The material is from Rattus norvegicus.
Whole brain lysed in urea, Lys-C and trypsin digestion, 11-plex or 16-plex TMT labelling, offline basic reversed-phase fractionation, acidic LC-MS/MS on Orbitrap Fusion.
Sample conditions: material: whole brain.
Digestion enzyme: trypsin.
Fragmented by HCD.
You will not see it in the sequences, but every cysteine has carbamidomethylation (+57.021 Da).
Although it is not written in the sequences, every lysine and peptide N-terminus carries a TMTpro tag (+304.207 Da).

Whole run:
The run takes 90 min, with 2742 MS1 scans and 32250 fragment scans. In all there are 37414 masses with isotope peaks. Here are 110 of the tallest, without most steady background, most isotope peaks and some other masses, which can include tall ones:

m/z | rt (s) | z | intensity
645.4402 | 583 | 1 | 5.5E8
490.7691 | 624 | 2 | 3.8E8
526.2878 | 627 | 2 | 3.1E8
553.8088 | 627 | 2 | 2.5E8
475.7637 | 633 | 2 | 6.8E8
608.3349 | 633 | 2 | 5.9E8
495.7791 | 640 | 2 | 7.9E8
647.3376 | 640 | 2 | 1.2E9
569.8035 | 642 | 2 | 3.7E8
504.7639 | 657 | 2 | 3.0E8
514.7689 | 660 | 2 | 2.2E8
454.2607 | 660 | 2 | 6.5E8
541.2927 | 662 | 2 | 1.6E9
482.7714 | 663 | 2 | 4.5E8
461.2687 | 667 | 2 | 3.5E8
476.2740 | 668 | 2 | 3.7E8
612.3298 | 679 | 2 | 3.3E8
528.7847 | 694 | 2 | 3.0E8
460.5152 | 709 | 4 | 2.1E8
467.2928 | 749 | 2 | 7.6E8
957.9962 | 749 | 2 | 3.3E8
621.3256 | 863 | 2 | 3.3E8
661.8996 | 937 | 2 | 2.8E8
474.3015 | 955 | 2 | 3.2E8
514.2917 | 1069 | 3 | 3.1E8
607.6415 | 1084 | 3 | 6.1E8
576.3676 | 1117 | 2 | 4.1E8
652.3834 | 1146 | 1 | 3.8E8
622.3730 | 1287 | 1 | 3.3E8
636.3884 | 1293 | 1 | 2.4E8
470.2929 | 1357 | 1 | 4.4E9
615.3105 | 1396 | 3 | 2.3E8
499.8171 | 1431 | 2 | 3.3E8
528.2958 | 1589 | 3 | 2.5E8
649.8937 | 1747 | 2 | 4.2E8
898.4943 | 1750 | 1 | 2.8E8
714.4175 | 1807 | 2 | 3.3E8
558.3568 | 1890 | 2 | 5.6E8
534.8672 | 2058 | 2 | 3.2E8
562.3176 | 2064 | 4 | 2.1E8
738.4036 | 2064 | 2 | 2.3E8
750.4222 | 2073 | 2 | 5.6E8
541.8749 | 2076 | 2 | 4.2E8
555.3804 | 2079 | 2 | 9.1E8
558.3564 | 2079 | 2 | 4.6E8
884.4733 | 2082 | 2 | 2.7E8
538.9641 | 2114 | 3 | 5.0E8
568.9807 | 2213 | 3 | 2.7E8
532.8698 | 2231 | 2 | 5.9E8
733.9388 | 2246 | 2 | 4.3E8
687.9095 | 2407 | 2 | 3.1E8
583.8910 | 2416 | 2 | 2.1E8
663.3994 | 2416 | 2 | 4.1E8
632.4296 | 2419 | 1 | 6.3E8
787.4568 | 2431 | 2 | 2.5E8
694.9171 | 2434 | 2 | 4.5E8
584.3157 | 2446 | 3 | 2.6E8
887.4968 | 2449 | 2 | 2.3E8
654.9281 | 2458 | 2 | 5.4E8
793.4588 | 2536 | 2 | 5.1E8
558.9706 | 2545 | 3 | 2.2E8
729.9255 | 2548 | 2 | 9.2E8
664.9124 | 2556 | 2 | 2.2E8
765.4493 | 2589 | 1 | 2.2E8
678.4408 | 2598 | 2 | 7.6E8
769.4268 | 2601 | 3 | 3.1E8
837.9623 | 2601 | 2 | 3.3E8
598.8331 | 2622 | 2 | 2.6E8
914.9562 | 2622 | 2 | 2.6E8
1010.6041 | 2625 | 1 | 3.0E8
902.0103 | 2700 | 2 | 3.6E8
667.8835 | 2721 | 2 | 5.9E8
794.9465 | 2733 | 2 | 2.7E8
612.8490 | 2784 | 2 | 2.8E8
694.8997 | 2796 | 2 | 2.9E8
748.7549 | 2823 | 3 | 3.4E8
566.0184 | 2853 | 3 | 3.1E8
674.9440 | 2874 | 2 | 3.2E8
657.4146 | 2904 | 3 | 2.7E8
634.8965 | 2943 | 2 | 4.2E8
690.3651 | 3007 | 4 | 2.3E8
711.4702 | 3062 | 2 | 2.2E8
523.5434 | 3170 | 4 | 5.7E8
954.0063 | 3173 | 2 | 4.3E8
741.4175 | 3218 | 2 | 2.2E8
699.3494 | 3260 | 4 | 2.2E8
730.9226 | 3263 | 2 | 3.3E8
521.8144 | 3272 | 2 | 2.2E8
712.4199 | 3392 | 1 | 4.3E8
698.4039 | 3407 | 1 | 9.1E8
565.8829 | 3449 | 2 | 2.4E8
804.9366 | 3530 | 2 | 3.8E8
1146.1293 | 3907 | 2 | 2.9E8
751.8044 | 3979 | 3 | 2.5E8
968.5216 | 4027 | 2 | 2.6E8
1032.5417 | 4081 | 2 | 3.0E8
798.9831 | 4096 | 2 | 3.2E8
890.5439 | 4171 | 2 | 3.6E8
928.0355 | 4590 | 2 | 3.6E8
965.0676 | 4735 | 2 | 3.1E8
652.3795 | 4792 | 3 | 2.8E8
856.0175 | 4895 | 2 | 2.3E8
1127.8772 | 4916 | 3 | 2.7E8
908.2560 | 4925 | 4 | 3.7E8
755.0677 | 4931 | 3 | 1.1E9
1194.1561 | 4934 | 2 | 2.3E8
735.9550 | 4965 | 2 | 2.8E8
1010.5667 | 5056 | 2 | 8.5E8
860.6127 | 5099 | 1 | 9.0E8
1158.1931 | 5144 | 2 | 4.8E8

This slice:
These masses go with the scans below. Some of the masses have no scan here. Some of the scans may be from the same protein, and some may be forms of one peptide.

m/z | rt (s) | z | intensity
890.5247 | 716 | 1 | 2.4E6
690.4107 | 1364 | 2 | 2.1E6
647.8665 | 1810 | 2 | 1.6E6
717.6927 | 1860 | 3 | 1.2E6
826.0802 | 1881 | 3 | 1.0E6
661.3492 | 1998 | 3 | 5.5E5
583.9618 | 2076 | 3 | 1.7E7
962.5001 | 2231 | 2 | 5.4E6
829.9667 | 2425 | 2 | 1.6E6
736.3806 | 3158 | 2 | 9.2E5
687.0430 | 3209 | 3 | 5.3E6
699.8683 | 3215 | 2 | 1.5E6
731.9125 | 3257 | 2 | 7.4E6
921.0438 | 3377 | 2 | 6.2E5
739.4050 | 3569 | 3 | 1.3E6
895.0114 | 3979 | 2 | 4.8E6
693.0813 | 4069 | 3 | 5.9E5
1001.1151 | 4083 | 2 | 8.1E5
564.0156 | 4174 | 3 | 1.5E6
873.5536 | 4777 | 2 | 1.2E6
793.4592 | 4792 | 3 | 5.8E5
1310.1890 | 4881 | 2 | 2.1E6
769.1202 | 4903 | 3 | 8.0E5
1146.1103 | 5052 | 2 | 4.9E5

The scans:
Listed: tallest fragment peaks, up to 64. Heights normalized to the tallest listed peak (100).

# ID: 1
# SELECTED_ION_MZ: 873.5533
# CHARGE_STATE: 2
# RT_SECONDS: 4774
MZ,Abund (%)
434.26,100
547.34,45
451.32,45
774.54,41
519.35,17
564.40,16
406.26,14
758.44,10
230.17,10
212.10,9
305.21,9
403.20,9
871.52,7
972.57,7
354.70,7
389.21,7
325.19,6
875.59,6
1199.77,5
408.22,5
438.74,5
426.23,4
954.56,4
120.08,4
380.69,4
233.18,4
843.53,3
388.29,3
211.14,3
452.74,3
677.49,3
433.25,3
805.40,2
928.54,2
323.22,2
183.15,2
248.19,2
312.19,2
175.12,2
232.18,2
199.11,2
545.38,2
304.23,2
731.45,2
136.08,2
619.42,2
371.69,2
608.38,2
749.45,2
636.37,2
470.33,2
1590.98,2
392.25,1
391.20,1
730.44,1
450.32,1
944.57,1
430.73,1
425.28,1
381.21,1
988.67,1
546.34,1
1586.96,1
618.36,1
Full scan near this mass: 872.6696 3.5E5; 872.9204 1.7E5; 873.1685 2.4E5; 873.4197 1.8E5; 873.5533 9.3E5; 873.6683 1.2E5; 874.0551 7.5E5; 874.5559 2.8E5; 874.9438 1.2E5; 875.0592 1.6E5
Peptide candidates:
* EIPNLTPLIK (secure, 99%)
Source protein: Leucine rich repeat containing 4C (Predicted), isoform CRA_a (Lrrc4c, A6HNL6)
Identified fragments: 183.15 -> internal-IP-CO, 199.11 -> internal-TP, 211.14 -> internal-IP, 212.10 -> internal-PN, 305.21 -> intact tag, 312.19 -> internal-LTP, 325.19 -> internal-IPN, 406.26 -> a1, 425.28 -> internal-LTPL, 426.23 -> internal-PNLT, 434.26 -> b1, 451.32 -> y1, 519.35 -> a2, 547.34 -> b2, 564.40 -> y2, 636.37 -> internal-PNLTPL, 677.49 -> y3, 730.44 -> a4, 758.44 -> b4, 774.54 -> y4, 843.53 -> a5, 871.52 -> b5, 875.59 -> y5, 944.57 -> a6, 954.56 -> b6-H2O, 972.57 -> b6, 988.67 -> y6, 1199.77 -> y8

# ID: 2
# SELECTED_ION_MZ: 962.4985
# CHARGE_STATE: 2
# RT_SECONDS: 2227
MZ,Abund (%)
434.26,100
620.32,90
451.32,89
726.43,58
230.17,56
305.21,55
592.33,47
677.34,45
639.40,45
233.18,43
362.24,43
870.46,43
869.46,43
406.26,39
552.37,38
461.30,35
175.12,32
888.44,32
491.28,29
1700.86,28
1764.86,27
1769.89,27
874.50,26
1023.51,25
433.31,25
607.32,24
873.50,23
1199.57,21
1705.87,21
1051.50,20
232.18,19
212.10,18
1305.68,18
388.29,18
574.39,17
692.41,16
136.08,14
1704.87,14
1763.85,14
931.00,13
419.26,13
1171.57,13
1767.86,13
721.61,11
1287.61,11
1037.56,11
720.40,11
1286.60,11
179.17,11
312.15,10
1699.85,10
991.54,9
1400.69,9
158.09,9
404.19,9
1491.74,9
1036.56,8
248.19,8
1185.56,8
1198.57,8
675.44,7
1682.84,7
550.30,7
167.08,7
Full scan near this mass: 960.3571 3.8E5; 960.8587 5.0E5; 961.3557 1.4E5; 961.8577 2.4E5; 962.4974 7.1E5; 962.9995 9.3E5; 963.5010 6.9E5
Peptide candidates:
* EGEGPNYFSSTK (secure, 99%)
Source protein: 3',5'-cyclic-AMP phosphodiesterase 4B (Pde4b, P14646)
Identified fragments: 136.08 -> imm Y, 212.10 -> internal-PN, 305.21 -> intact tag, 406.26 -> a1, 433.31 -> y1-H2O, 434.26 -> b1, 451.32 -> y1, 491.28 -> b2, 552.37 -> y2, 592.33 -> a3, 620.32 -> b3, 639.40 -> y3, 677.34 -> b4, 726.43 -> y4, 873.50 -> y5, 888.44 -> b6, 1023.51 -> a7, 1036.56 -> y6, 1051.50 -> b7, 1198.57 -> b8

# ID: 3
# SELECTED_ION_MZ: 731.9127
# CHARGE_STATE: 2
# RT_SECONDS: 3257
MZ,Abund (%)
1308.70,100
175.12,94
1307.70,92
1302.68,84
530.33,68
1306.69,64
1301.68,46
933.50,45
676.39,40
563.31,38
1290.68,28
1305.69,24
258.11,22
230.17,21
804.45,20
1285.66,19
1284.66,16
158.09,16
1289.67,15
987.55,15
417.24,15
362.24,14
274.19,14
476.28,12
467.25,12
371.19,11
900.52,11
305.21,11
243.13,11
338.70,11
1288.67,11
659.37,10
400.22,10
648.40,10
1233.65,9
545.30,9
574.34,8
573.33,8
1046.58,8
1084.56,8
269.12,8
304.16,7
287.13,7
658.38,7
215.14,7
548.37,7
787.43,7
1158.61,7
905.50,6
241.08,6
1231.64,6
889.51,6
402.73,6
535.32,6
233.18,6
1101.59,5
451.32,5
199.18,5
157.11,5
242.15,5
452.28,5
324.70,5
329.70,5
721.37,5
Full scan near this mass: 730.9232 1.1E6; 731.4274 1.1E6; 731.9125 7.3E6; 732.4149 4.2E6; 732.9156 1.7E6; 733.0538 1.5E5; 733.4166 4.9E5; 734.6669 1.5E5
Peptide candidates:
* GNSLQEILER (secure, 99%)
Source protein: Vigilin (Hdlbp, Q9Z1A6)
Identified fragments: 157.11 -> y1-H2O, 158.09 -> y1-NH3, 175.12 -> y1, 287.13 -> y2-NH3, 304.16 -> y2, 305.21 -> intact tag, 362.24 -> b1, 371.19 -> internal-LQE, 400.22 -> y3-NH3, 417.24 -> y3, 476.28 -> b2, 530.33 -> y4, 535.32 -> a3, 545.30 -> b3-H2O, 563.31 -> b3, 648.40 -> a4, 658.38 -> b4-H2O, 659.37 -> y5, 676.39 -> b4, 787.43 -> y6, 804.45 -> b5, 900.52 -> y7, 905.50 -> a6, 933.50 -> b6, 987.55 -> y8, 1046.58 -> b7, 1084.56 -> y9-NH3, 1101.59 -> y9

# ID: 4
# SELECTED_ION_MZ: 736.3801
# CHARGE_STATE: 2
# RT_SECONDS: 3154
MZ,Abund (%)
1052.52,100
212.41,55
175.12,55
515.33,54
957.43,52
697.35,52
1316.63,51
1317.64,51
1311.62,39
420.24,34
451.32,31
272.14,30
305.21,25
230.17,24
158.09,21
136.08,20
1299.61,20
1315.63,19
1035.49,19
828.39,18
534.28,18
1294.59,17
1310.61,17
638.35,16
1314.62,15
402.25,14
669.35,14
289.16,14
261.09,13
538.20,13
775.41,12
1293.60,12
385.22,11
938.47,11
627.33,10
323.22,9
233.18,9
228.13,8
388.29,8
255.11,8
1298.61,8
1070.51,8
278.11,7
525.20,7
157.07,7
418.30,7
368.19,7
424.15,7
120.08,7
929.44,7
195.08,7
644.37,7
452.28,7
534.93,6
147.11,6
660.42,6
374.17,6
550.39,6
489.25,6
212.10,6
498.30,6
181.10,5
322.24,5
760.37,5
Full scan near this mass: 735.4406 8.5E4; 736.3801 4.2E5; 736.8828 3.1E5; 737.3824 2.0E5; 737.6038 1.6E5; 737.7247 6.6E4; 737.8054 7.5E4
Peptide candidates:
* DNYMEILNR (secure, 99%)
Source protein: Phospholipid-transporting ATPase (Atp11a, D4A7K5)
Identified fragments: 136.08 -> imm Y, 158.09 -> y1-NH3, 175.12 -> y1, 228.13 -> internal-LN, 261.09 -> internal-ME, 272.14 -> y2-NH3, 278.11 -> internal-NY, 289.16 -> y2, 305.21 -> intact tag, 374.17 -> internal-MEI, 385.22 -> y3-NH3, 402.25 -> y3, 420.24 -> b1, 424.15 -> internal-YME, 498.30 -> y4-NH3, 515.33 -> y4, 534.28 -> b2, 538.20 -> internal-NYME, 644.37 -> y5, 669.35 -> a3, 697.35 -> b3, 775.41 -> y6, 828.39 -> b4, 929.44 -> a5, 938.47 -> y7, 957.43 -> b5, 1035.49 -> y8-NH3, 1052.52 -> y8, 1070.51 -> b6

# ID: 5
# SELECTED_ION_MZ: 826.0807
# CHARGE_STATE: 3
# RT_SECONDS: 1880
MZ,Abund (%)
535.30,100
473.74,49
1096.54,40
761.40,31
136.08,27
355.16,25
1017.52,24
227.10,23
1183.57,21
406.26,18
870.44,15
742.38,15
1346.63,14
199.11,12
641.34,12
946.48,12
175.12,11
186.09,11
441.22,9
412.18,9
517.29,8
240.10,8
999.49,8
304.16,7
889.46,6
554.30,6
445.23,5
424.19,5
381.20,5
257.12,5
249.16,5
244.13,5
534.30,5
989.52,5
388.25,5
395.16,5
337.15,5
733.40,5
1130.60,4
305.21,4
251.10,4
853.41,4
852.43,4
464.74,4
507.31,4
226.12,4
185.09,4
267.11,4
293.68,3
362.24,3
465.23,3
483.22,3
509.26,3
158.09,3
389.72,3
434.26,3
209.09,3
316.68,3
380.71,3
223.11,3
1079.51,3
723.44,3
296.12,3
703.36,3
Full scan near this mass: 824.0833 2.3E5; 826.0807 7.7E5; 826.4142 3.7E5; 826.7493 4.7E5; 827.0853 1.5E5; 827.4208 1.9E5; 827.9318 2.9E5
Peptide candidates:
* TEPEQGALYSPEQTSLHER (secure, 99%)
Source protein: Plakophilin 4 (Pkp4, F1M2K6)
Identified fragments: 136.08 -> imm Y, 158.09 -> y1-NH3, 175.12 -> y1, 185.09 -> internal-SP, 186.09 -> internal-QG, 199.11 -> internal-EP-CO, 209.09 -> internal-EP-H2O, 223.11 -> internal-YS-CO, 227.10 -> internal-EP, 251.10 -> internal-YS, 257.12 -> internal-QGA, 267.11 -> internal-HE, 304.16 -> y2, 305.21 -> intact tag, 337.15 -> internal-PEQ-H2O, 355.16 -> internal-PEQ, 406.26 -> b1, 412.18 -> internal-PEQG, 424.19 -> y3-NH3, 441.22 -> y3, 483.22 -> internal-PEQGA, 507.31 -> a2, 517.29 -> b2-H2O, 535.30 -> b2, 554.30 -> y4, 641.34 -> y5, 733.40 -> a4, 742.38 -> y6, 761.40 -> b4, 852.43 -> y7-H2O, 853.41 -> y7-NH3, 870.44 -> y7, 889.46 -> b5, 946.48 -> b6, 989.52 -> a7, 999.49 -> y8, 1017.52 -> b7, 1079.51 -> y9-NH3, 1096.54 -> y9, 1130.60 -> b8, 1183.57 -> y10, 1346.63 -> y11

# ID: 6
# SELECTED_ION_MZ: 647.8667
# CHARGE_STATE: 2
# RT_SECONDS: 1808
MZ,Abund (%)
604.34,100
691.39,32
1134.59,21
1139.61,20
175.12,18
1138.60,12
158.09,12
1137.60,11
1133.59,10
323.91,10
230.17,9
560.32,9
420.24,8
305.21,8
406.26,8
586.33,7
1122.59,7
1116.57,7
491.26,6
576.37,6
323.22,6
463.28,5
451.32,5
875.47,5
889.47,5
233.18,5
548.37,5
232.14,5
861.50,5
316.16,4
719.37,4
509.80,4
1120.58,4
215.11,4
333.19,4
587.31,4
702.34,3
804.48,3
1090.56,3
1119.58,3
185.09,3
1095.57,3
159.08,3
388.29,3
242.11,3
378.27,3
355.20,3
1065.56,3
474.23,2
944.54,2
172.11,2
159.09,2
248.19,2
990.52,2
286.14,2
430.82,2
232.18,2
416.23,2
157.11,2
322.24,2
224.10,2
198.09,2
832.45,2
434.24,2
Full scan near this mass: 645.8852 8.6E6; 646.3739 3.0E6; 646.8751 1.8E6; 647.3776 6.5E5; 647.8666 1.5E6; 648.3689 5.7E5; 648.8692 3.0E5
Peptide candidates:
* TGIDLGTTGR (secure, 99%)
Source protein: RNA-binding protein 39 (Rbm39, Q5BJP4)
Identified fragments: 157.11 -> y1-H2O, 158.09 -> y1-NH3, 159.08 -> internal-GT, 175.12 -> y1, 215.11 -> y2-NH3, 232.14 -> y2, 286.14 -> internal-GID, 305.21 -> intact tag, 316.16 -> y3-NH3, 333.19 -> y3, 378.27 -> a1, 406.26 -> b1, 416.23 -> y4-H2O, 434.24 -> y4, 463.28 -> b2, 474.23 -> y5-NH3, 491.26 -> y5, 548.37 -> a3, 576.37 -> b3, 586.33 -> y6-H2O, 587.31 -> y6-NH3, 604.34 -> y6, 691.39 -> b4, 702.34 -> y7-NH3, 719.37 -> y7, 804.48 -> b5, 832.45 -> y8, 861.50 -> b6, 889.47 -> y9, 944.54 -> b7-H2O

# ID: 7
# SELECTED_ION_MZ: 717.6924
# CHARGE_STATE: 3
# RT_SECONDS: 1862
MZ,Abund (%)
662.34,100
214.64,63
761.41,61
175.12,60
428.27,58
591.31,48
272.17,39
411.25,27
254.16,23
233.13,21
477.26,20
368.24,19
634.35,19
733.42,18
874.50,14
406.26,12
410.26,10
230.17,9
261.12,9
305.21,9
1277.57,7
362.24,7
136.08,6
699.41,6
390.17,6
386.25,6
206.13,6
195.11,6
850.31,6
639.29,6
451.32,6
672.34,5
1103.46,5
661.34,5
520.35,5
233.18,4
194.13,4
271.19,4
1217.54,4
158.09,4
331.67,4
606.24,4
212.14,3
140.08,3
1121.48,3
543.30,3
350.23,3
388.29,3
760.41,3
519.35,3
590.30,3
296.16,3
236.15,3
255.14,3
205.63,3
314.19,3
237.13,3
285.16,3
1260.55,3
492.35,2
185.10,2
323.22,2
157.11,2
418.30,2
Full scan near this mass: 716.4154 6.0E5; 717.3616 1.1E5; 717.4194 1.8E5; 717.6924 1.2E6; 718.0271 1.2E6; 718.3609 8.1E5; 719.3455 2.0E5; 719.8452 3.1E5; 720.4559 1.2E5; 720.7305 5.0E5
Peptide candidates:
* GDNAVIPYETDEDPRR (secure, 99%)
Source protein: Rho GTPase-activating protein 35 (Arhgap35, P81128)
Identified fragments: 136.08 -> imm Y, 157.11 -> y1-H2O, 158.09 -> y1-NH3, 175.12 -> y1, 206.13 -> y3-NH3 2+, 214.64 -> y3 2+, 233.13 -> internal-PY-CO, 254.16 -> internal-PR, 261.12 -> internal-PY, 285.16 -> internal-NAV, 305.21 -> intact tag, 314.19 -> y2-NH3, 362.24 -> b1, 390.17 -> internal-PYE, 410.26 -> y3-H2O, 411.25 -> y3-NH3, 428.27 -> y3, 477.26 -> b2, 543.30 -> y4, 591.31 -> b3, 606.24 -> internal-PYETD, 634.35 -> a4, 639.29 -> y10 2+, 662.34 -> b4, 672.34 -> y5, 733.42 -> a5, 761.41 -> b5, 874.50 -> b6, 1260.55 -> y10-NH3, 1277.57 -> y10

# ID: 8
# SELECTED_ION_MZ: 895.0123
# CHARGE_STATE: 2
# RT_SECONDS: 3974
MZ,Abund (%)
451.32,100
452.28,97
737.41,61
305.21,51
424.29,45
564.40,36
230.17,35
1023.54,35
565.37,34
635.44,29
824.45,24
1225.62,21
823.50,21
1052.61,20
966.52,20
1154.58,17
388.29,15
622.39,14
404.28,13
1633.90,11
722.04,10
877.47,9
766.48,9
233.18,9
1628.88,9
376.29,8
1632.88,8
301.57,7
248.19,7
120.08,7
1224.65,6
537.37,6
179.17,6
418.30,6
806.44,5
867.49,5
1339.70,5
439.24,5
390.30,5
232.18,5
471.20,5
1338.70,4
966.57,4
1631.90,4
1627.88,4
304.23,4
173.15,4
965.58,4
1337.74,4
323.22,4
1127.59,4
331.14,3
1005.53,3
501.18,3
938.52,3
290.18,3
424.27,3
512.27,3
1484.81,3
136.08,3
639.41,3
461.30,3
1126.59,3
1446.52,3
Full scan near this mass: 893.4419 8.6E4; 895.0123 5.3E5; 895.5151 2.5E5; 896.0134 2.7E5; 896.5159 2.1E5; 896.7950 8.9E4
Peptide candidates:
* FLGDSAAGMAIK (secure, 99%)
Source protein: Hypoxia up-regulated protein 1 (Hyou1, Q63617)
Identified fragments: 120.08 -> imm F, 305.21 -> intact tag, 331.14 -> internal-AAGM, 424.29 -> a1, 451.32 -> y1, 452.28 -> b1, 537.37 -> a2, 564.40 -> y2, 565.37 -> b2, 622.39 -> b3, 635.44 -> y3, 737.41 -> b4, 766.48 -> y4, 806.44 -> b5-H2O, 823.50 -> y5, 824.45 -> b5, 877.47 -> b6-H2O, 938.52 -> a7, 965.58 -> y7, 966.52 -> b7, 966.57 -> y7 M+1, 1005.53 -> b8-H2O, 1023.54 -> b8, 1052.61 -> y8, 1126.59 -> a9, 1127.59 -> a9 M+1, 1154.58 -> b9, 1224.65 -> y10, 1225.62 -> b10, 1337.74 -> y11, 1338.70 -> b11, 1339.70 -> b11 M+1

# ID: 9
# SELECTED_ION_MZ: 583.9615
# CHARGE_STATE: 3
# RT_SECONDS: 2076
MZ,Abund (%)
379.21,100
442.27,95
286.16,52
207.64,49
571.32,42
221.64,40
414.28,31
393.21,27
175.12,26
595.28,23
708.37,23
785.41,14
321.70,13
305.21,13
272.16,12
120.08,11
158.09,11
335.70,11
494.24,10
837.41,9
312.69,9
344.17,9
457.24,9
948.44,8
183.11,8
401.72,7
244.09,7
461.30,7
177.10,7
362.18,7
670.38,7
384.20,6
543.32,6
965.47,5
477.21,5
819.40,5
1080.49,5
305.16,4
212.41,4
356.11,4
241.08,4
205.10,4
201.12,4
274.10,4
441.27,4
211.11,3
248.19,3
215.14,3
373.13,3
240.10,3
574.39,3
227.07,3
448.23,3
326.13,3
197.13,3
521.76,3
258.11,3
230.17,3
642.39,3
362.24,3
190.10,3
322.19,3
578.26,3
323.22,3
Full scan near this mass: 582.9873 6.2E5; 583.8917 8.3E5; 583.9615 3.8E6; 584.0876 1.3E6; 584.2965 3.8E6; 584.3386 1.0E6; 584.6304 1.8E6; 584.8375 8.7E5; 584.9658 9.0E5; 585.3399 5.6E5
Peptide candidates:
* HEVDQELTDGFR (secure, 99%)
Source protein: Torsin-1A-interacting protein 1 (Tor1aip1, Q5PQX1)
Identified fragments: 120.08 -> imm F, 158.09 -> y1-NH3, 175.12 -> y1, 177.10 -> internal-GF-CO, 197.13 -> internal-LT-H2O, 205.10 -> internal-GF, 215.14 -> internal-LT, 221.64 -> b1 2+, 240.10 -> internal-QE-H2O, 244.09 -> internal-DQ, 258.11 -> internal-QE, 274.10 -> internal-TDG, 286.16 -> b2 2+, 305.16 -> y2-NH3, 305.21 -> intact tag, 322.19 -> y2, 335.70 -> b3 2+, 362.18 -> y3-NH3, 373.13 -> internal-DQE, 379.21 -> y3, 384.20 -> b4-H2O 2+, 393.21 -> b4 2+, 414.28 -> a1, 442.27 -> b1, 448.23 -> b5-H2O 2+, 457.24 -> b5 2+, 477.21 -> y4-NH3, 494.24 -> y4, 521.76 -> b6 2+, 543.32 -> a2, 571.32 -> b2, 578.26 -> y5-NH3, 595.28 -> y5, 642.39 -> a3, 670.38 -> b3, 708.37 -> y6, 785.41 -> b4, 819.40 -> y7-H2O, 837.41 -> y7, 948.44 -> y8-NH3, 965.47 -> y8, 1080.49 -> y9

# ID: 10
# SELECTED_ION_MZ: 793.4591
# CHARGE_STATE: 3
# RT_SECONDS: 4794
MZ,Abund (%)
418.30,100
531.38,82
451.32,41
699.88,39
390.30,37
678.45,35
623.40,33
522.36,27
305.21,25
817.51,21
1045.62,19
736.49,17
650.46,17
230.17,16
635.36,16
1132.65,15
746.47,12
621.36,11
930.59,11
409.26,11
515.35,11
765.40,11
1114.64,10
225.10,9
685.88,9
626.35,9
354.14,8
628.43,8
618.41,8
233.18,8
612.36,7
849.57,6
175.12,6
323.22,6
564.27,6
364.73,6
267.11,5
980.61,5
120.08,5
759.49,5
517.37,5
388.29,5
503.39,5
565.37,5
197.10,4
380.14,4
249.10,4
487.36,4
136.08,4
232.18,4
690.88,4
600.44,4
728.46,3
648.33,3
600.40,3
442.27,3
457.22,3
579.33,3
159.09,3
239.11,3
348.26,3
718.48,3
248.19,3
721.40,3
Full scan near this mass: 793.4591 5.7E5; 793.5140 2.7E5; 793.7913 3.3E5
Peptide candidates:
* LLSQALDSHEMLLTAK (secure, 99%)
Source protein: Breast cancer anti-estrogen resistance protein 3 homolog (Bcar3, D3ZAZ5)
Identified fragments: 197.10 -> internal-SH-CO, 225.10 -> internal-SH, 239.11 -> internal-HE-CO, 249.10 -> internal-HE-H2O, 267.11 -> internal-HE, 305.21 -> intact tag, 354.14 -> internal-SHE, 390.30 -> a1, 418.30 -> b1, 451.32 -> y1, 503.39 -> a2, 522.36 -> y2, 531.38 -> b2, 600.40 -> b3-H2O, 618.41 -> b3, 623.40 -> y3, 626.35 -> b9-H2O 2+, 635.36 -> b9 2+, 690.88 -> b10-H2O 2+, 699.88 -> b10 2+, 718.48 -> y4-H2O, 728.46 -> b4-H2O, 736.49 -> y4, 746.47 -> b4, 765.40 -> b11 2+, 817.51 -> b5, 849.57 -> y5, 930.59 -> b6, 980.61 -> y6, 1045.62 -> b7, 1114.64 -> b8-H2O, 1132.65 -> b8

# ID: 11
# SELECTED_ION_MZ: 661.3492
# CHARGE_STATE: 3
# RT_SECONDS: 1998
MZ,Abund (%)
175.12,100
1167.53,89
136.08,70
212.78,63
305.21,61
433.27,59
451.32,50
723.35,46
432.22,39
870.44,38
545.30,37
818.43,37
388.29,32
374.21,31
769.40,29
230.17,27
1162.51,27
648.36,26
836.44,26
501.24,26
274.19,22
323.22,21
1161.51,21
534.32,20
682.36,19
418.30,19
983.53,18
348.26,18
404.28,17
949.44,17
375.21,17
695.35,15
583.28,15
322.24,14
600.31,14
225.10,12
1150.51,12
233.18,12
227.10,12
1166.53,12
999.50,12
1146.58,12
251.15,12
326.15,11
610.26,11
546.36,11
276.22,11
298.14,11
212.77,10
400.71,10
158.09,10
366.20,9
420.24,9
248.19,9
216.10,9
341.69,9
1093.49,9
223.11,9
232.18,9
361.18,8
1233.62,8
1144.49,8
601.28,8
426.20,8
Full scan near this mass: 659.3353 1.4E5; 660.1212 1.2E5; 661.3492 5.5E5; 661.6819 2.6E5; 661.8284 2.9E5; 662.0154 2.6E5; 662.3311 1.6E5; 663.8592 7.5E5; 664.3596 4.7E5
Peptide candidates:
* QTNTSYLTSHLAADR (secure, 99%)
Source protein: non-specific serine/threonine protein kinase (Csnk1g1, A0A8I5ZUI8)
Identified fragments: 136.08 -> imm Y, 158.09 -> y1-NH3, 175.12 -> y1, 305.21 -> intact tag, 326.15 -> internal-TSH, 341.69 -> y6 2+, 361.18 -> y3, 432.22 -> y4, 433.27 -> b1, 534.32 -> b2, 545.30 -> y5, 648.36 -> b3, 682.36 -> y6, 769.40 -> y7, 818.43 -> b5-H2O, 836.44 -> b5, 870.44 -> y8, 983.53 -> y9, 999.50 -> b6, 1146.58 -> y10, 1233.62 -> y11

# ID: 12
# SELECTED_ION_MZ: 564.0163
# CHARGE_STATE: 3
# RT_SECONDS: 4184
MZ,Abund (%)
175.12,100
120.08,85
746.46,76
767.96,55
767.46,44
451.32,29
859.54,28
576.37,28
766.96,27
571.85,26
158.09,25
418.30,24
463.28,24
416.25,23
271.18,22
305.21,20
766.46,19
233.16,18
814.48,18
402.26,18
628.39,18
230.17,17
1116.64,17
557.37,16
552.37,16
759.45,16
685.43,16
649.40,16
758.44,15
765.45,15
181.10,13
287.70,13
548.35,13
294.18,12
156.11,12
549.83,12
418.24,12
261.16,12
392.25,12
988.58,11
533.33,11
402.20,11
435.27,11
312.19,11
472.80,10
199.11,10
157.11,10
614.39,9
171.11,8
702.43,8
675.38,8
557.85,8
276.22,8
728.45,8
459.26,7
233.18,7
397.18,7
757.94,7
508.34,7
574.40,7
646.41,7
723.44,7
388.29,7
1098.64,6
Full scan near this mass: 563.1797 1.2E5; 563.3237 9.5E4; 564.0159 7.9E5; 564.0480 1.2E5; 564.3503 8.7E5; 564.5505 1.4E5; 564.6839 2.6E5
Peptide candidates:
* LRQELPTLFLR (secure, 99%)
Source protein: Uncharacterized protein C6orf136 homolog (Q6MG12)
Identified fragments: 120.08 -> imm F, 157.11 -> y1-H2O, 158.09 -> y1-NH3, 171.11 -> internal-PT-CO, 175.12 -> y1, 181.10 -> internal-PT-H2O, 199.11 -> internal-PT, 233.16 -> internal-LF-CO, 261.16 -> internal-LF, 271.18 -> y2-NH3, 287.70 -> b2 2+, 294.18 -> internal-LPT-H2O, 305.21 -> intact tag, 312.19 -> internal-LPT, 416.25 -> b4 2+, 418.24 -> y3-NH3, 418.30 -> b1, 435.27 -> y3, 459.26 -> internal-PTLF, 472.80 -> b5 2+, 548.35 -> y4, 557.37 -> b2-NH3, 571.85 -> b7 2+, 574.40 -> b2, 628.39 -> b8 2+, 649.40 -> y5, 685.43 -> b3-NH3, 728.45 -> y6-H2O, 746.46 -> y6, 814.48 -> b4-NH3, 859.54 -> y7, 988.58 -> y8, 1098.64 -> y9-H2O, 1116.64 -> y9

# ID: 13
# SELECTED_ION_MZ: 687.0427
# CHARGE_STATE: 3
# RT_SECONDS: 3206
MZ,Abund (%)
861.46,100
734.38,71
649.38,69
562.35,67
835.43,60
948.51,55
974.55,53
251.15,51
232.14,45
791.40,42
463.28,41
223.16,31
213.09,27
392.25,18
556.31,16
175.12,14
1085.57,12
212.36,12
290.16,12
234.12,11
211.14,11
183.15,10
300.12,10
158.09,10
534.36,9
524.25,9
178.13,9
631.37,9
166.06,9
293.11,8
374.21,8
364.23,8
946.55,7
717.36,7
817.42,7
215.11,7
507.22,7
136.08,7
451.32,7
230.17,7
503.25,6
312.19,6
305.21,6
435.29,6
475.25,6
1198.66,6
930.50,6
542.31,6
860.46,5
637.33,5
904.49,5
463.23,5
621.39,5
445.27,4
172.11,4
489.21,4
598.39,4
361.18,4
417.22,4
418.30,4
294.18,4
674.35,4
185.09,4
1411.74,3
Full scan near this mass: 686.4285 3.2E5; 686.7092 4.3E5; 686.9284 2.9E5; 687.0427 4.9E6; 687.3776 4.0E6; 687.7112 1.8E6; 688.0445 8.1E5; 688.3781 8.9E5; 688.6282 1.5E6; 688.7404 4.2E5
Peptide candidates:
* SAVSPDLHITPIYEGR (secure, 99%)
Source protein: Plakophilin 4 (Pkp4, F1M2K6)
Identified fragments: 136.08 -> imm Y, 158.09 -> y1-NH3, 175.12 -> y1, 183.15 -> internal-PI-CO, 185.09 -> internal-SP, 211.14 -> internal-PI, 213.09 -> internal-PD, 215.11 -> y2-NH3, 223.16 -> internal-LH-CO, 232.14 -> y2, 251.15 -> internal-LH, 293.11 -> internal-YE, 294.18 -> internal-ITP-H2O, 300.12 -> internal-SPD, 305.21 -> intact tag, 312.19 -> internal-ITP, 361.18 -> y3, 364.23 -> internal-LHI, 374.21 -> internal-PIY, 392.25 -> b1, 435.29 -> a2, 445.27 -> b2-H2O, 463.23 -> internal-PDLH, 463.28 -> b2, 475.25 -> internal-TPIY, 503.25 -> internal-PIYE, 507.22 -> y4-NH3, 524.25 -> y4, 534.36 -> a3, 556.31 -> b8 2+, 562.35 -> b3, 621.39 -> a4, 631.37 -> b4-H2O, 637.33 -> y5, 649.38 -> b4, 717.36 -> y6-NH3, 734.38 -> y6, 817.42 -> y7-H2O, 835.43 -> y7, 861.46 -> b6, 930.50 -> y8-H2O, 946.55 -> a7, 948.51 -> y8, 974.55 -> b7, 1085.57 -> y9, 1198.66 -> y10

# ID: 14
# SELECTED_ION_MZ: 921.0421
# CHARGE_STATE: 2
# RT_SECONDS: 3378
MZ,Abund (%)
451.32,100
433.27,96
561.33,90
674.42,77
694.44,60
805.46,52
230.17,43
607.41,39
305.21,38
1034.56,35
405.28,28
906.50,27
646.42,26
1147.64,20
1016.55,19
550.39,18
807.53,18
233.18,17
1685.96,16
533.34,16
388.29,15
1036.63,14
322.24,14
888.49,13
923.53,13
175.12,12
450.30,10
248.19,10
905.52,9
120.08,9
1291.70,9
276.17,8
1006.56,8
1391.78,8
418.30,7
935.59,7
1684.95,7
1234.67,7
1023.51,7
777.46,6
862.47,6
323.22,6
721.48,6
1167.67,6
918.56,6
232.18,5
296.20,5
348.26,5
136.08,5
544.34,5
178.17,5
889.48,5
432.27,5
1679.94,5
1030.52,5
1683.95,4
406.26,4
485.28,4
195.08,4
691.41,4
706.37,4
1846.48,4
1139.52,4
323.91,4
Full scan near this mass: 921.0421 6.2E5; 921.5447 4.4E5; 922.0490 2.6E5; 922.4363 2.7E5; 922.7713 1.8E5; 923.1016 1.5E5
Peptide candidates:
* QQLMTQISGVK (secure, 99%)
Source protein: 3',5'-cyclic-AMP phosphodiesterase 4B (Pde4b, P14646)
Identified fragments: 305.21 -> intact tag, 405.28 -> a1, 433.27 -> b1, 451.32 -> y1, 533.34 -> a2, 550.39 -> y2, 561.33 -> b2, 607.41 -> y3, 646.42 -> a3, 674.42 -> b3, 694.44 -> y4, 777.46 -> a4, 805.46 -> b4, 807.53 -> y5, 888.49 -> b5-H2O, 889.48 -> b5-NH3, 906.50 -> b5, 918.56 -> y6-NH3, 935.59 -> y6, 1016.55 -> b6-H2O, 1034.56 -> b6, 1036.63 -> y7, 1147.64 -> b7, 1167.67 -> y8, 1234.67 -> b8, 1291.70 -> b9, 1391.78 -> y10-NH3

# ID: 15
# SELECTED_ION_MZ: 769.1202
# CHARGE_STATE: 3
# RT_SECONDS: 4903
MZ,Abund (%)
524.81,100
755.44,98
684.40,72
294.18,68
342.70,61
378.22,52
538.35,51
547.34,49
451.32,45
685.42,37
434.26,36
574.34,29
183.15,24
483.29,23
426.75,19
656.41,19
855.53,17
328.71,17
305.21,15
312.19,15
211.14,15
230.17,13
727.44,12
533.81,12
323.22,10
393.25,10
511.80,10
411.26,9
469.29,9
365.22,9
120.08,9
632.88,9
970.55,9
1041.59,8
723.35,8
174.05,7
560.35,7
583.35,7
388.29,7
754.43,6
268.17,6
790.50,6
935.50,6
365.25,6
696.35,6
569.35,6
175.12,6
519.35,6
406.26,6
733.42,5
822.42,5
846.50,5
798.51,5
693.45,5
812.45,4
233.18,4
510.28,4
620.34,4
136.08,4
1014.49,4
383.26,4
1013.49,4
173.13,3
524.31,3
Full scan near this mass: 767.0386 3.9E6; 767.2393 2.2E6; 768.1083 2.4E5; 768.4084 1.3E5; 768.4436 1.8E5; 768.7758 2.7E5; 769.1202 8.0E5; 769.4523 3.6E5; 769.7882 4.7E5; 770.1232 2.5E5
Peptide candidates:
* ELHAPLTVVADGLFSK (secure, 99%)
Source protein: Squalene monooxygenase (Sqle, P52020)
Identified fragments: 120.08 -> imm F, 183.15 -> internal-PL-CO, 211.14 -> internal-PL, 294.18 -> internal-PLT-H2O, 305.21 -> intact tag, 312.19 -> internal-PLT, 342.70 -> b3 2+, 378.22 -> b4 2+, 406.26 -> a1, 411.26 -> internal-PLTV, 426.75 -> b5 2+, 434.26 -> b1, 451.32 -> y1, 483.29 -> b6 2+, 519.35 -> a2, 524.81 -> b7-H2O 2+, 533.81 -> b7 2+, 538.35 -> y2, 547.34 -> b2, 574.34 -> b8-H2O 2+, 583.35 -> b8 2+, 632.88 -> b9 2+, 656.41 -> a3, 684.40 -> b3, 685.42 -> y3, 727.44 -> a4, 754.43 -> b12 2+, 755.44 -> b4, 798.51 -> y4, 855.53 -> y5, 970.55 -> y6, 1041.59 -> y7

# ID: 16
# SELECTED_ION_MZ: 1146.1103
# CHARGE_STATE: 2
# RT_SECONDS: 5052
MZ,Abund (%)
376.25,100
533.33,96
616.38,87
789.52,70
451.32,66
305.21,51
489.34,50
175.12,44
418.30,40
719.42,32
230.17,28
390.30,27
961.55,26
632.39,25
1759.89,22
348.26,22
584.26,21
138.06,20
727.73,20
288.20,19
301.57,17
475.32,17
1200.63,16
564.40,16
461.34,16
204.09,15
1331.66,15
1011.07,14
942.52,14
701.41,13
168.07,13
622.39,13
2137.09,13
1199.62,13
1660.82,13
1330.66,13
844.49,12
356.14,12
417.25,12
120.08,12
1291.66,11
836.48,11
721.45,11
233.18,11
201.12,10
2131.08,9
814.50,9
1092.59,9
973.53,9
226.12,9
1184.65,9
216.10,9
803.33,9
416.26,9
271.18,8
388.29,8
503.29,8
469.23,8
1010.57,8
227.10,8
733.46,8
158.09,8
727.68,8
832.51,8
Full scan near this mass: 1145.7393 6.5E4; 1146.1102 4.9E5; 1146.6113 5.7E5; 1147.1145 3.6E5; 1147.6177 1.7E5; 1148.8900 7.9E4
Peptide candidates:
* LDVSIEMPEELDISQLR (secure, 99%)
Source protein: Ubiquitin carboxyl-terminal hydrolase (Usp5, A6ILL7)
Identified fragments: 158.09 -> y1-NH3, 175.12 -> y1, 271.18 -> y2-NH3, 288.20 -> y2, 305.21 -> intact tag, 356.14 -> internal-PEE, 390.30 -> a1, 416.26 -> y3, 418.30 -> b1, 469.23 -> internal-PEEL, 503.29 -> y4, 533.33 -> b2, 584.26 -> internal-PEELD, 616.38 -> y5, 632.39 -> b3, 701.41 -> b4-H2O, 719.42 -> b4, 814.50 -> b5-H2O, 832.51 -> b5, 844.49 -> y7, 961.55 -> b6, 973.53 -> y8, 1092.59 -> b7, 1199.62 -> y10, 1200.63 -> y10 M+1, 1330.66 -> y11, 1331.66 -> y11 M+1

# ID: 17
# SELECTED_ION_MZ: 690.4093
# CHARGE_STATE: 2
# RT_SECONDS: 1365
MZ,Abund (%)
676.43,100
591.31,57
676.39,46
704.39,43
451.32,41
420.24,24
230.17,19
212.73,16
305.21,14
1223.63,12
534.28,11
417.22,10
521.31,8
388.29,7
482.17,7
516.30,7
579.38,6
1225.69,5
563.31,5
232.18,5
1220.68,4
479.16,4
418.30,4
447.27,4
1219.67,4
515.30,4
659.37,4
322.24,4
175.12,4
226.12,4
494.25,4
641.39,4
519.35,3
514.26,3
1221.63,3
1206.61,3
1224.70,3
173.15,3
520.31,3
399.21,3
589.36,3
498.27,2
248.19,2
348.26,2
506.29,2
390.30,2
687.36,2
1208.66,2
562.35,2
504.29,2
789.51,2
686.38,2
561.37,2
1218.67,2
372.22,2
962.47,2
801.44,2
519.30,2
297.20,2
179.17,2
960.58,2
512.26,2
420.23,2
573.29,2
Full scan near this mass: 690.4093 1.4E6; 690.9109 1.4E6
Peptide candidates:
* DNGIPQK (secure, 99%)
Source protein: Cadherin EGF LAG seven-pass G-type receptor 2 (Celsr2, Q9QYP2) (or a close relative)
Identified fragments: 226.12 -> internal-PQ, 305.21 -> intact tag, 420.24 -> b1, 451.32 -> y1, 506.29 -> a2, 534.28 -> b2, 561.37 -> y2-H2O, 562.35 -> y2-NH3, 563.31 -> a3, 573.29 -> b3-H2O, 579.38 -> y2, 591.31 -> b3, 676.39 -> a4, 676.43 -> y3, 686.38 -> b4-H2O, 687.36 -> b4-NH3, 704.39 -> b4, 789.51 -> y4, 801.44 -> b5, 960.58 -> y6

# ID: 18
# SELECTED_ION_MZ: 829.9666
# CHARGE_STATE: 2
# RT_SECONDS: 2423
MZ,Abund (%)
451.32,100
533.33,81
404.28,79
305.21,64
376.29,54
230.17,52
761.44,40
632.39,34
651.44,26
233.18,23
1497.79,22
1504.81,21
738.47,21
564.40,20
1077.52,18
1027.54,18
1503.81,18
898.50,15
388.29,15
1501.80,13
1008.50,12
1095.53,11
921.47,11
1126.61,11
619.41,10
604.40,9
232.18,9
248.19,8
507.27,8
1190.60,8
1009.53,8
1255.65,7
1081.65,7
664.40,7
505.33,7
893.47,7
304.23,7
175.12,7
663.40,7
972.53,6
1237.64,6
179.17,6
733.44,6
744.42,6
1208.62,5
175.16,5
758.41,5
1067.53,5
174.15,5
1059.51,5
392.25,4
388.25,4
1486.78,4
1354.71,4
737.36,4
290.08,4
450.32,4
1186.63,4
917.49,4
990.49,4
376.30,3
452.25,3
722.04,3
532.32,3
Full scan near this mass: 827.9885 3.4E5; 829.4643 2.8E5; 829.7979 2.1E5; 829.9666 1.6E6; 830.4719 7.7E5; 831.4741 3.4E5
Peptide candidates:
* VEVECSSLK (secure, 99%)
Source protein: Nicotinate-nucleotide pyrophosphorylase [carboxylating] (Qprt, Q5I0M2)
Identified fragments: 290.08 -> internal-EC, 305.21 -> intact tag, 376.29 -> a1, 404.28 -> b1, 451.32 -> y1, 505.33 -> a2, 533.33 -> b2, 564.40 -> y2, 604.40 -> a3, 632.39 -> b3, 651.44 -> y3, 733.44 -> a4, 738.47 -> y4, 761.44 -> b4, 893.47 -> a5, 898.50 -> y5, 921.47 -> b5, 990.49 -> b6-H2O, 1008.50 -> b6, 1009.53 -> y6-H2O, 1027.54 -> y6, 1067.53 -> a7, 1077.52 -> b7-H2O, 1095.53 -> b7, 1126.61 -> y7, 1190.60 -> b8-H2O, 1208.62 -> b8, 1237.64 -> y8-H2O, 1255.65 -> y8

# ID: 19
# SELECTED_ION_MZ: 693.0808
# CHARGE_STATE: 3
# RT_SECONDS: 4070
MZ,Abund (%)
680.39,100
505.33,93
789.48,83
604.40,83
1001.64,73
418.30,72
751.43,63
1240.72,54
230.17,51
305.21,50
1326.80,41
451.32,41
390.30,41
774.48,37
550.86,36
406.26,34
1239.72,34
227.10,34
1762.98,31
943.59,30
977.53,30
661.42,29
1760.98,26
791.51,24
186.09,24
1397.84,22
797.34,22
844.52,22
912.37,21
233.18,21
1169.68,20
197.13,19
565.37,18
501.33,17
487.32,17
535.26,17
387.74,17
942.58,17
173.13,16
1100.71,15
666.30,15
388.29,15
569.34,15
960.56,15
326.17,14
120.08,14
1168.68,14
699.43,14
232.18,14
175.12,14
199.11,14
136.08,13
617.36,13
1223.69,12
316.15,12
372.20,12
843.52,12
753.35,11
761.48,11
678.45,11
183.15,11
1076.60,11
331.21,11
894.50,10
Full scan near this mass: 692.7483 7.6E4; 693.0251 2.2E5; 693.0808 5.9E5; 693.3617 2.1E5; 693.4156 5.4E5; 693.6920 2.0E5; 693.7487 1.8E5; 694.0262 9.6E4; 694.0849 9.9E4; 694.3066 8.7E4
Peptide candidates:
* LFDAPEVPLPSRK (secure, 99%)
Source protein: Serine/threonine-protein kinase mTOR (Mtor, P42346)
Identified fragments: 120.08 -> imm F, 305.21 -> intact tag, 326.17 -> internal-PEV, 387.74 -> y4-NH3 2+, 390.30 -> a1, 418.30 -> b1, 451.32 -> y1, 501.33 -> y6 2+, 550.86 -> y7 2+, 565.37 -> b2, 680.39 -> b3, 699.43 -> y10 2+, 751.43 -> b4, 774.48 -> y4-NH3, 791.51 -> y4, 977.53 -> b6, 1001.64 -> y6, 1076.60 -> b7, 1100.71 -> y7, 1326.80 -> y9, 1397.84 -> y10

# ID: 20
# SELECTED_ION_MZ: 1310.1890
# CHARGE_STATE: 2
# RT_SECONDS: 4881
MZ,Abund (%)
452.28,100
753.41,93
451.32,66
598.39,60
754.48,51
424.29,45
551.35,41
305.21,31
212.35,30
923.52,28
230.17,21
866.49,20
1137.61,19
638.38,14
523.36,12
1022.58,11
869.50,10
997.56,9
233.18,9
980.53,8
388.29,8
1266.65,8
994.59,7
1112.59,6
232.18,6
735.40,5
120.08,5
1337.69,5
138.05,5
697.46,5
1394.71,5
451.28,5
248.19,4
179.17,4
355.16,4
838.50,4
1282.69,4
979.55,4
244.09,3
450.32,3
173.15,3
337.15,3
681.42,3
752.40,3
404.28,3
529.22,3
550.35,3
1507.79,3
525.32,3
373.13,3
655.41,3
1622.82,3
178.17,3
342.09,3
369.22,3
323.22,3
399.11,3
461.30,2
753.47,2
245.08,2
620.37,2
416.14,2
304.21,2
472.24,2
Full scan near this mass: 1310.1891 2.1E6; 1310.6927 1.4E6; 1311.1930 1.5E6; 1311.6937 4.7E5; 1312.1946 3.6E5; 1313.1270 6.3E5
Peptide candidates:
* FVSDLGVDEAGIDQDGVFK (secure, 99%)
Source protein: Ubiquitin-protein ligase E3B (Ube3b, A6J202)
Identified fragments: 120.08 -> imm F, 244.09 -> internal-DQ, 245.08 -> internal-DE, 305.21 -> intact tag, 373.13 -> internal-DEAG, 416.14 -> internal-DQDG, 424.29 -> a1, 451.32 -> y1, 452.28 -> b1, 523.36 -> a2, 551.35 -> b2, 598.39 -> y2, 620.37 -> b3-H2O, 638.38 -> b3, 697.46 -> y3, 735.40 -> b4-H2O, 753.41 -> b4, 754.48 -> y4, 838.50 -> a5, 866.49 -> b5, 869.50 -> y5, 923.52 -> b6, 979.55 -> y6-H2O, 980.53 -> y6-NH3, 994.59 -> a7, 997.56 -> y6, 1022.58 -> b7, 1112.59 -> y7, 1137.61 -> b8, 1266.65 -> b9, 1282.69 -> y9, 1337.69 -> b10, 1394.71 -> b11, 1507.79 -> b12, 1622.82 -> b13

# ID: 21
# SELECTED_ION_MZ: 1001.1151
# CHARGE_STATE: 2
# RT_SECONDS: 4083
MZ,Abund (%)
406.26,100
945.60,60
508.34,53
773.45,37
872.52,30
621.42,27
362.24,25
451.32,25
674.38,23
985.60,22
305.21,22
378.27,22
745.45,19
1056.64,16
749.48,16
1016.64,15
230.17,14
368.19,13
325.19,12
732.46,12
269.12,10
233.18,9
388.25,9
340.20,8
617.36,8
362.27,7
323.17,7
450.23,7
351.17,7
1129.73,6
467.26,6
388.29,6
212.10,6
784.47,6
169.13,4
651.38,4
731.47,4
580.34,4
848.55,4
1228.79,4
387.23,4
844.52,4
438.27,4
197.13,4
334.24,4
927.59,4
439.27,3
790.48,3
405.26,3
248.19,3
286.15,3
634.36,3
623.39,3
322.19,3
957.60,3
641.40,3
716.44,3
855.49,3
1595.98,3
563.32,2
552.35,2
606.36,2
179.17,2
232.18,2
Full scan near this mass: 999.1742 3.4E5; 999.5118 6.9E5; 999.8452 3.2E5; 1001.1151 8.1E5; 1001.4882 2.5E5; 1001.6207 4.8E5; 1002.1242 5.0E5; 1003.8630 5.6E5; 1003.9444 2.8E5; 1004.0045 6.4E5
Peptide candidates:
* TPNGVVLAPVQLGK (probable, 90%)
Source protein: Cytoplasmic dynein 1 heavy chain 1 (Dync1h1, P38650)
Identified fragments: 169.13 -> internal-PV-CO, 197.13 -> internal-PV, 212.10 -> internal-PN, 269.12 -> internal-PNG, 305.21 -> intact tag, 325.19 -> internal-PVQ, 368.19 -> internal-PNGV, 378.27 -> a1, 406.26 -> b1, 438.27 -> internal-PVQL, 451.32 -> y1, 467.26 -> internal-PNGVV, 508.34 -> y2, 580.34 -> internal-PNGVVL, 617.36 -> b3, 621.42 -> y3, 674.38 -> b4, 731.47 -> y4-H2O, 732.46 -> y4-NH3, 745.45 -> a5, 749.48 -> y4, 773.45 -> b5, 844.52 -> a6, 848.55 -> y5, 855.49 -> b6-NH3, 872.52 -> b6, 945.60 -> y6, 957.60 -> a7, 985.60 -> b7, 1016.64 -> y7, 1056.64 -> b8, 1129.73 -> y8, 1228.79 -> y9, 1595.98 -> y13

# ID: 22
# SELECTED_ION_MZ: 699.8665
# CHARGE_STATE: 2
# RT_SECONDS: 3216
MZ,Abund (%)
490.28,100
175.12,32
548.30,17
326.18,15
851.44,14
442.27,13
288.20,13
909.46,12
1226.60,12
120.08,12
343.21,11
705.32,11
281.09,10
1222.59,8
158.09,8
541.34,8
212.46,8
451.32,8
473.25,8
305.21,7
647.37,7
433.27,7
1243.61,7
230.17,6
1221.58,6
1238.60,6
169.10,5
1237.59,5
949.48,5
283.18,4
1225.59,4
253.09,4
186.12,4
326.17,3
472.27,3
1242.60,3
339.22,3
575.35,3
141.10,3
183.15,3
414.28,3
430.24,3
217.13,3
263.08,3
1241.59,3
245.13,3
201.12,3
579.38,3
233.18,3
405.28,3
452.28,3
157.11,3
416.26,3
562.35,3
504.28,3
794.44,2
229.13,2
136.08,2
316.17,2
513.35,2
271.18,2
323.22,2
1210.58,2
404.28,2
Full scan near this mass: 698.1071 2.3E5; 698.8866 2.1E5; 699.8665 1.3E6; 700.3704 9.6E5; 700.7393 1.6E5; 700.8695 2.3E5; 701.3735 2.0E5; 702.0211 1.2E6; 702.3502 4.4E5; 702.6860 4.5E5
Peptide candidates:
* QDVFDFPAR (probable, 90%)
Source protein: Nuclear pore membrane glycoprotein 210 (Nup210, P11654)
Identified fragments: 120.08 -> imm F, 141.10 -> internal-PA-CO, 157.11 -> y1-H2O, 158.09 -> y1-NH3, 169.10 -> internal-PA, 175.12 -> y1, 217.13 -> internal-FP-CO, 229.13 -> y2-NH3, 245.13 -> internal-FP, 305.21 -> intact tag, 316.17 -> internal-FPA, 326.18 -> y3-NH3, 343.21 -> y3, 405.28 -> a1, 433.27 -> b1, 472.27 -> y4-H2O, 473.25 -> y4-NH3, 490.28 -> y4, 548.30 -> b2, 647.37 -> b3, 794.44 -> b4, 851.44 -> y7, 909.46 -> b5

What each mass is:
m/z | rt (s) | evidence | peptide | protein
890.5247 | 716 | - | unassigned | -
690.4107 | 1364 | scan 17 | DNGIPQK | Celsr2 (or a close relative)
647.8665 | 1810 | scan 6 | TGIDLGTTGR | Rbm39
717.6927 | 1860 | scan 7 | GDNAVIPYETDEDPRR | Arhgap35
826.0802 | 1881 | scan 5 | TEPEQGALYSPEQTSLHER | Pkp4
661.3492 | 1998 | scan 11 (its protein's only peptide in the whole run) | QTNTSYLTSHLAADR | Csnk1g1 (rests on one peptide)
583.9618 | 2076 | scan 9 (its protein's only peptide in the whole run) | HEVDQELTDGFR | Tor1aip1 (rests on one peptide)
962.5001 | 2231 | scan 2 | EGEGPNYFSSTK | Pde4b
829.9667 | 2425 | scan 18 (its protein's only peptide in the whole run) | VEVECSSLK | Qprt (rests on one peptide)
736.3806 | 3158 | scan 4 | DNYMEILNR | Atp11a
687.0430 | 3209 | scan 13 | SAVSPDLHITPIYEGR | Pkp4
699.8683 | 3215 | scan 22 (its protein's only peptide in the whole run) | QDVFDFPAR | Nup210 (rests on one peptide)
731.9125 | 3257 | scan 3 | GNSLQEILER | Hdlbp
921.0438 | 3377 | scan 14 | QQLMTQISGVK | Pde4b
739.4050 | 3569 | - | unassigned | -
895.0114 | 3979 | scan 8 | FLGDSAAGMAIK | Hyou1
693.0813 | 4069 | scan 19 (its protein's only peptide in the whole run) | LFDAPEVPLPSRK | Mtor (rests on one peptide)
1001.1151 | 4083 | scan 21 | TPNGVVLAPVQLGK | Dync1h1
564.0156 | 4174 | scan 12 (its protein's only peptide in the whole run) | LRQELPTLFLR | Uncharacterized protein C6orf136 homolog (Q6MG12) (rests on one peptide)
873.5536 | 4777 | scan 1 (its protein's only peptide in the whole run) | EIPNLTPLIK | Lrrc4c (rests on one peptide)
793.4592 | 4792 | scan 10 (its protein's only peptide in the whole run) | LLSQALDSHEMLLTAK | Bcar3 (rests on one peptide)
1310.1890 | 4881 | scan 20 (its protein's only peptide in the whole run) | FVSDLGVDEAGIDQDGVFK | Ube3b (rests on one peptide)
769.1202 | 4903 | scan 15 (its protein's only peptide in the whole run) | ELHAPLTVVADGLFSK | Sqle (rests on one peptide)
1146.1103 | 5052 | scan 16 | LDVSIEMPEELDISQLR | Usp5

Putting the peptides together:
- Scans 2 and 14: 2 peptides of 3',5'-cyclic-AMP phosphodiesterase 4B (Pde4b, P14646). These scans cover residues 302-312 and 695-706 of its 736 residues.
- Scans 5 and 13: 2 peptides of Plakophilin 4 (Pkp4, F1M2K6). These scans cover residues 76-94 and 358-373 of its 1146 residues.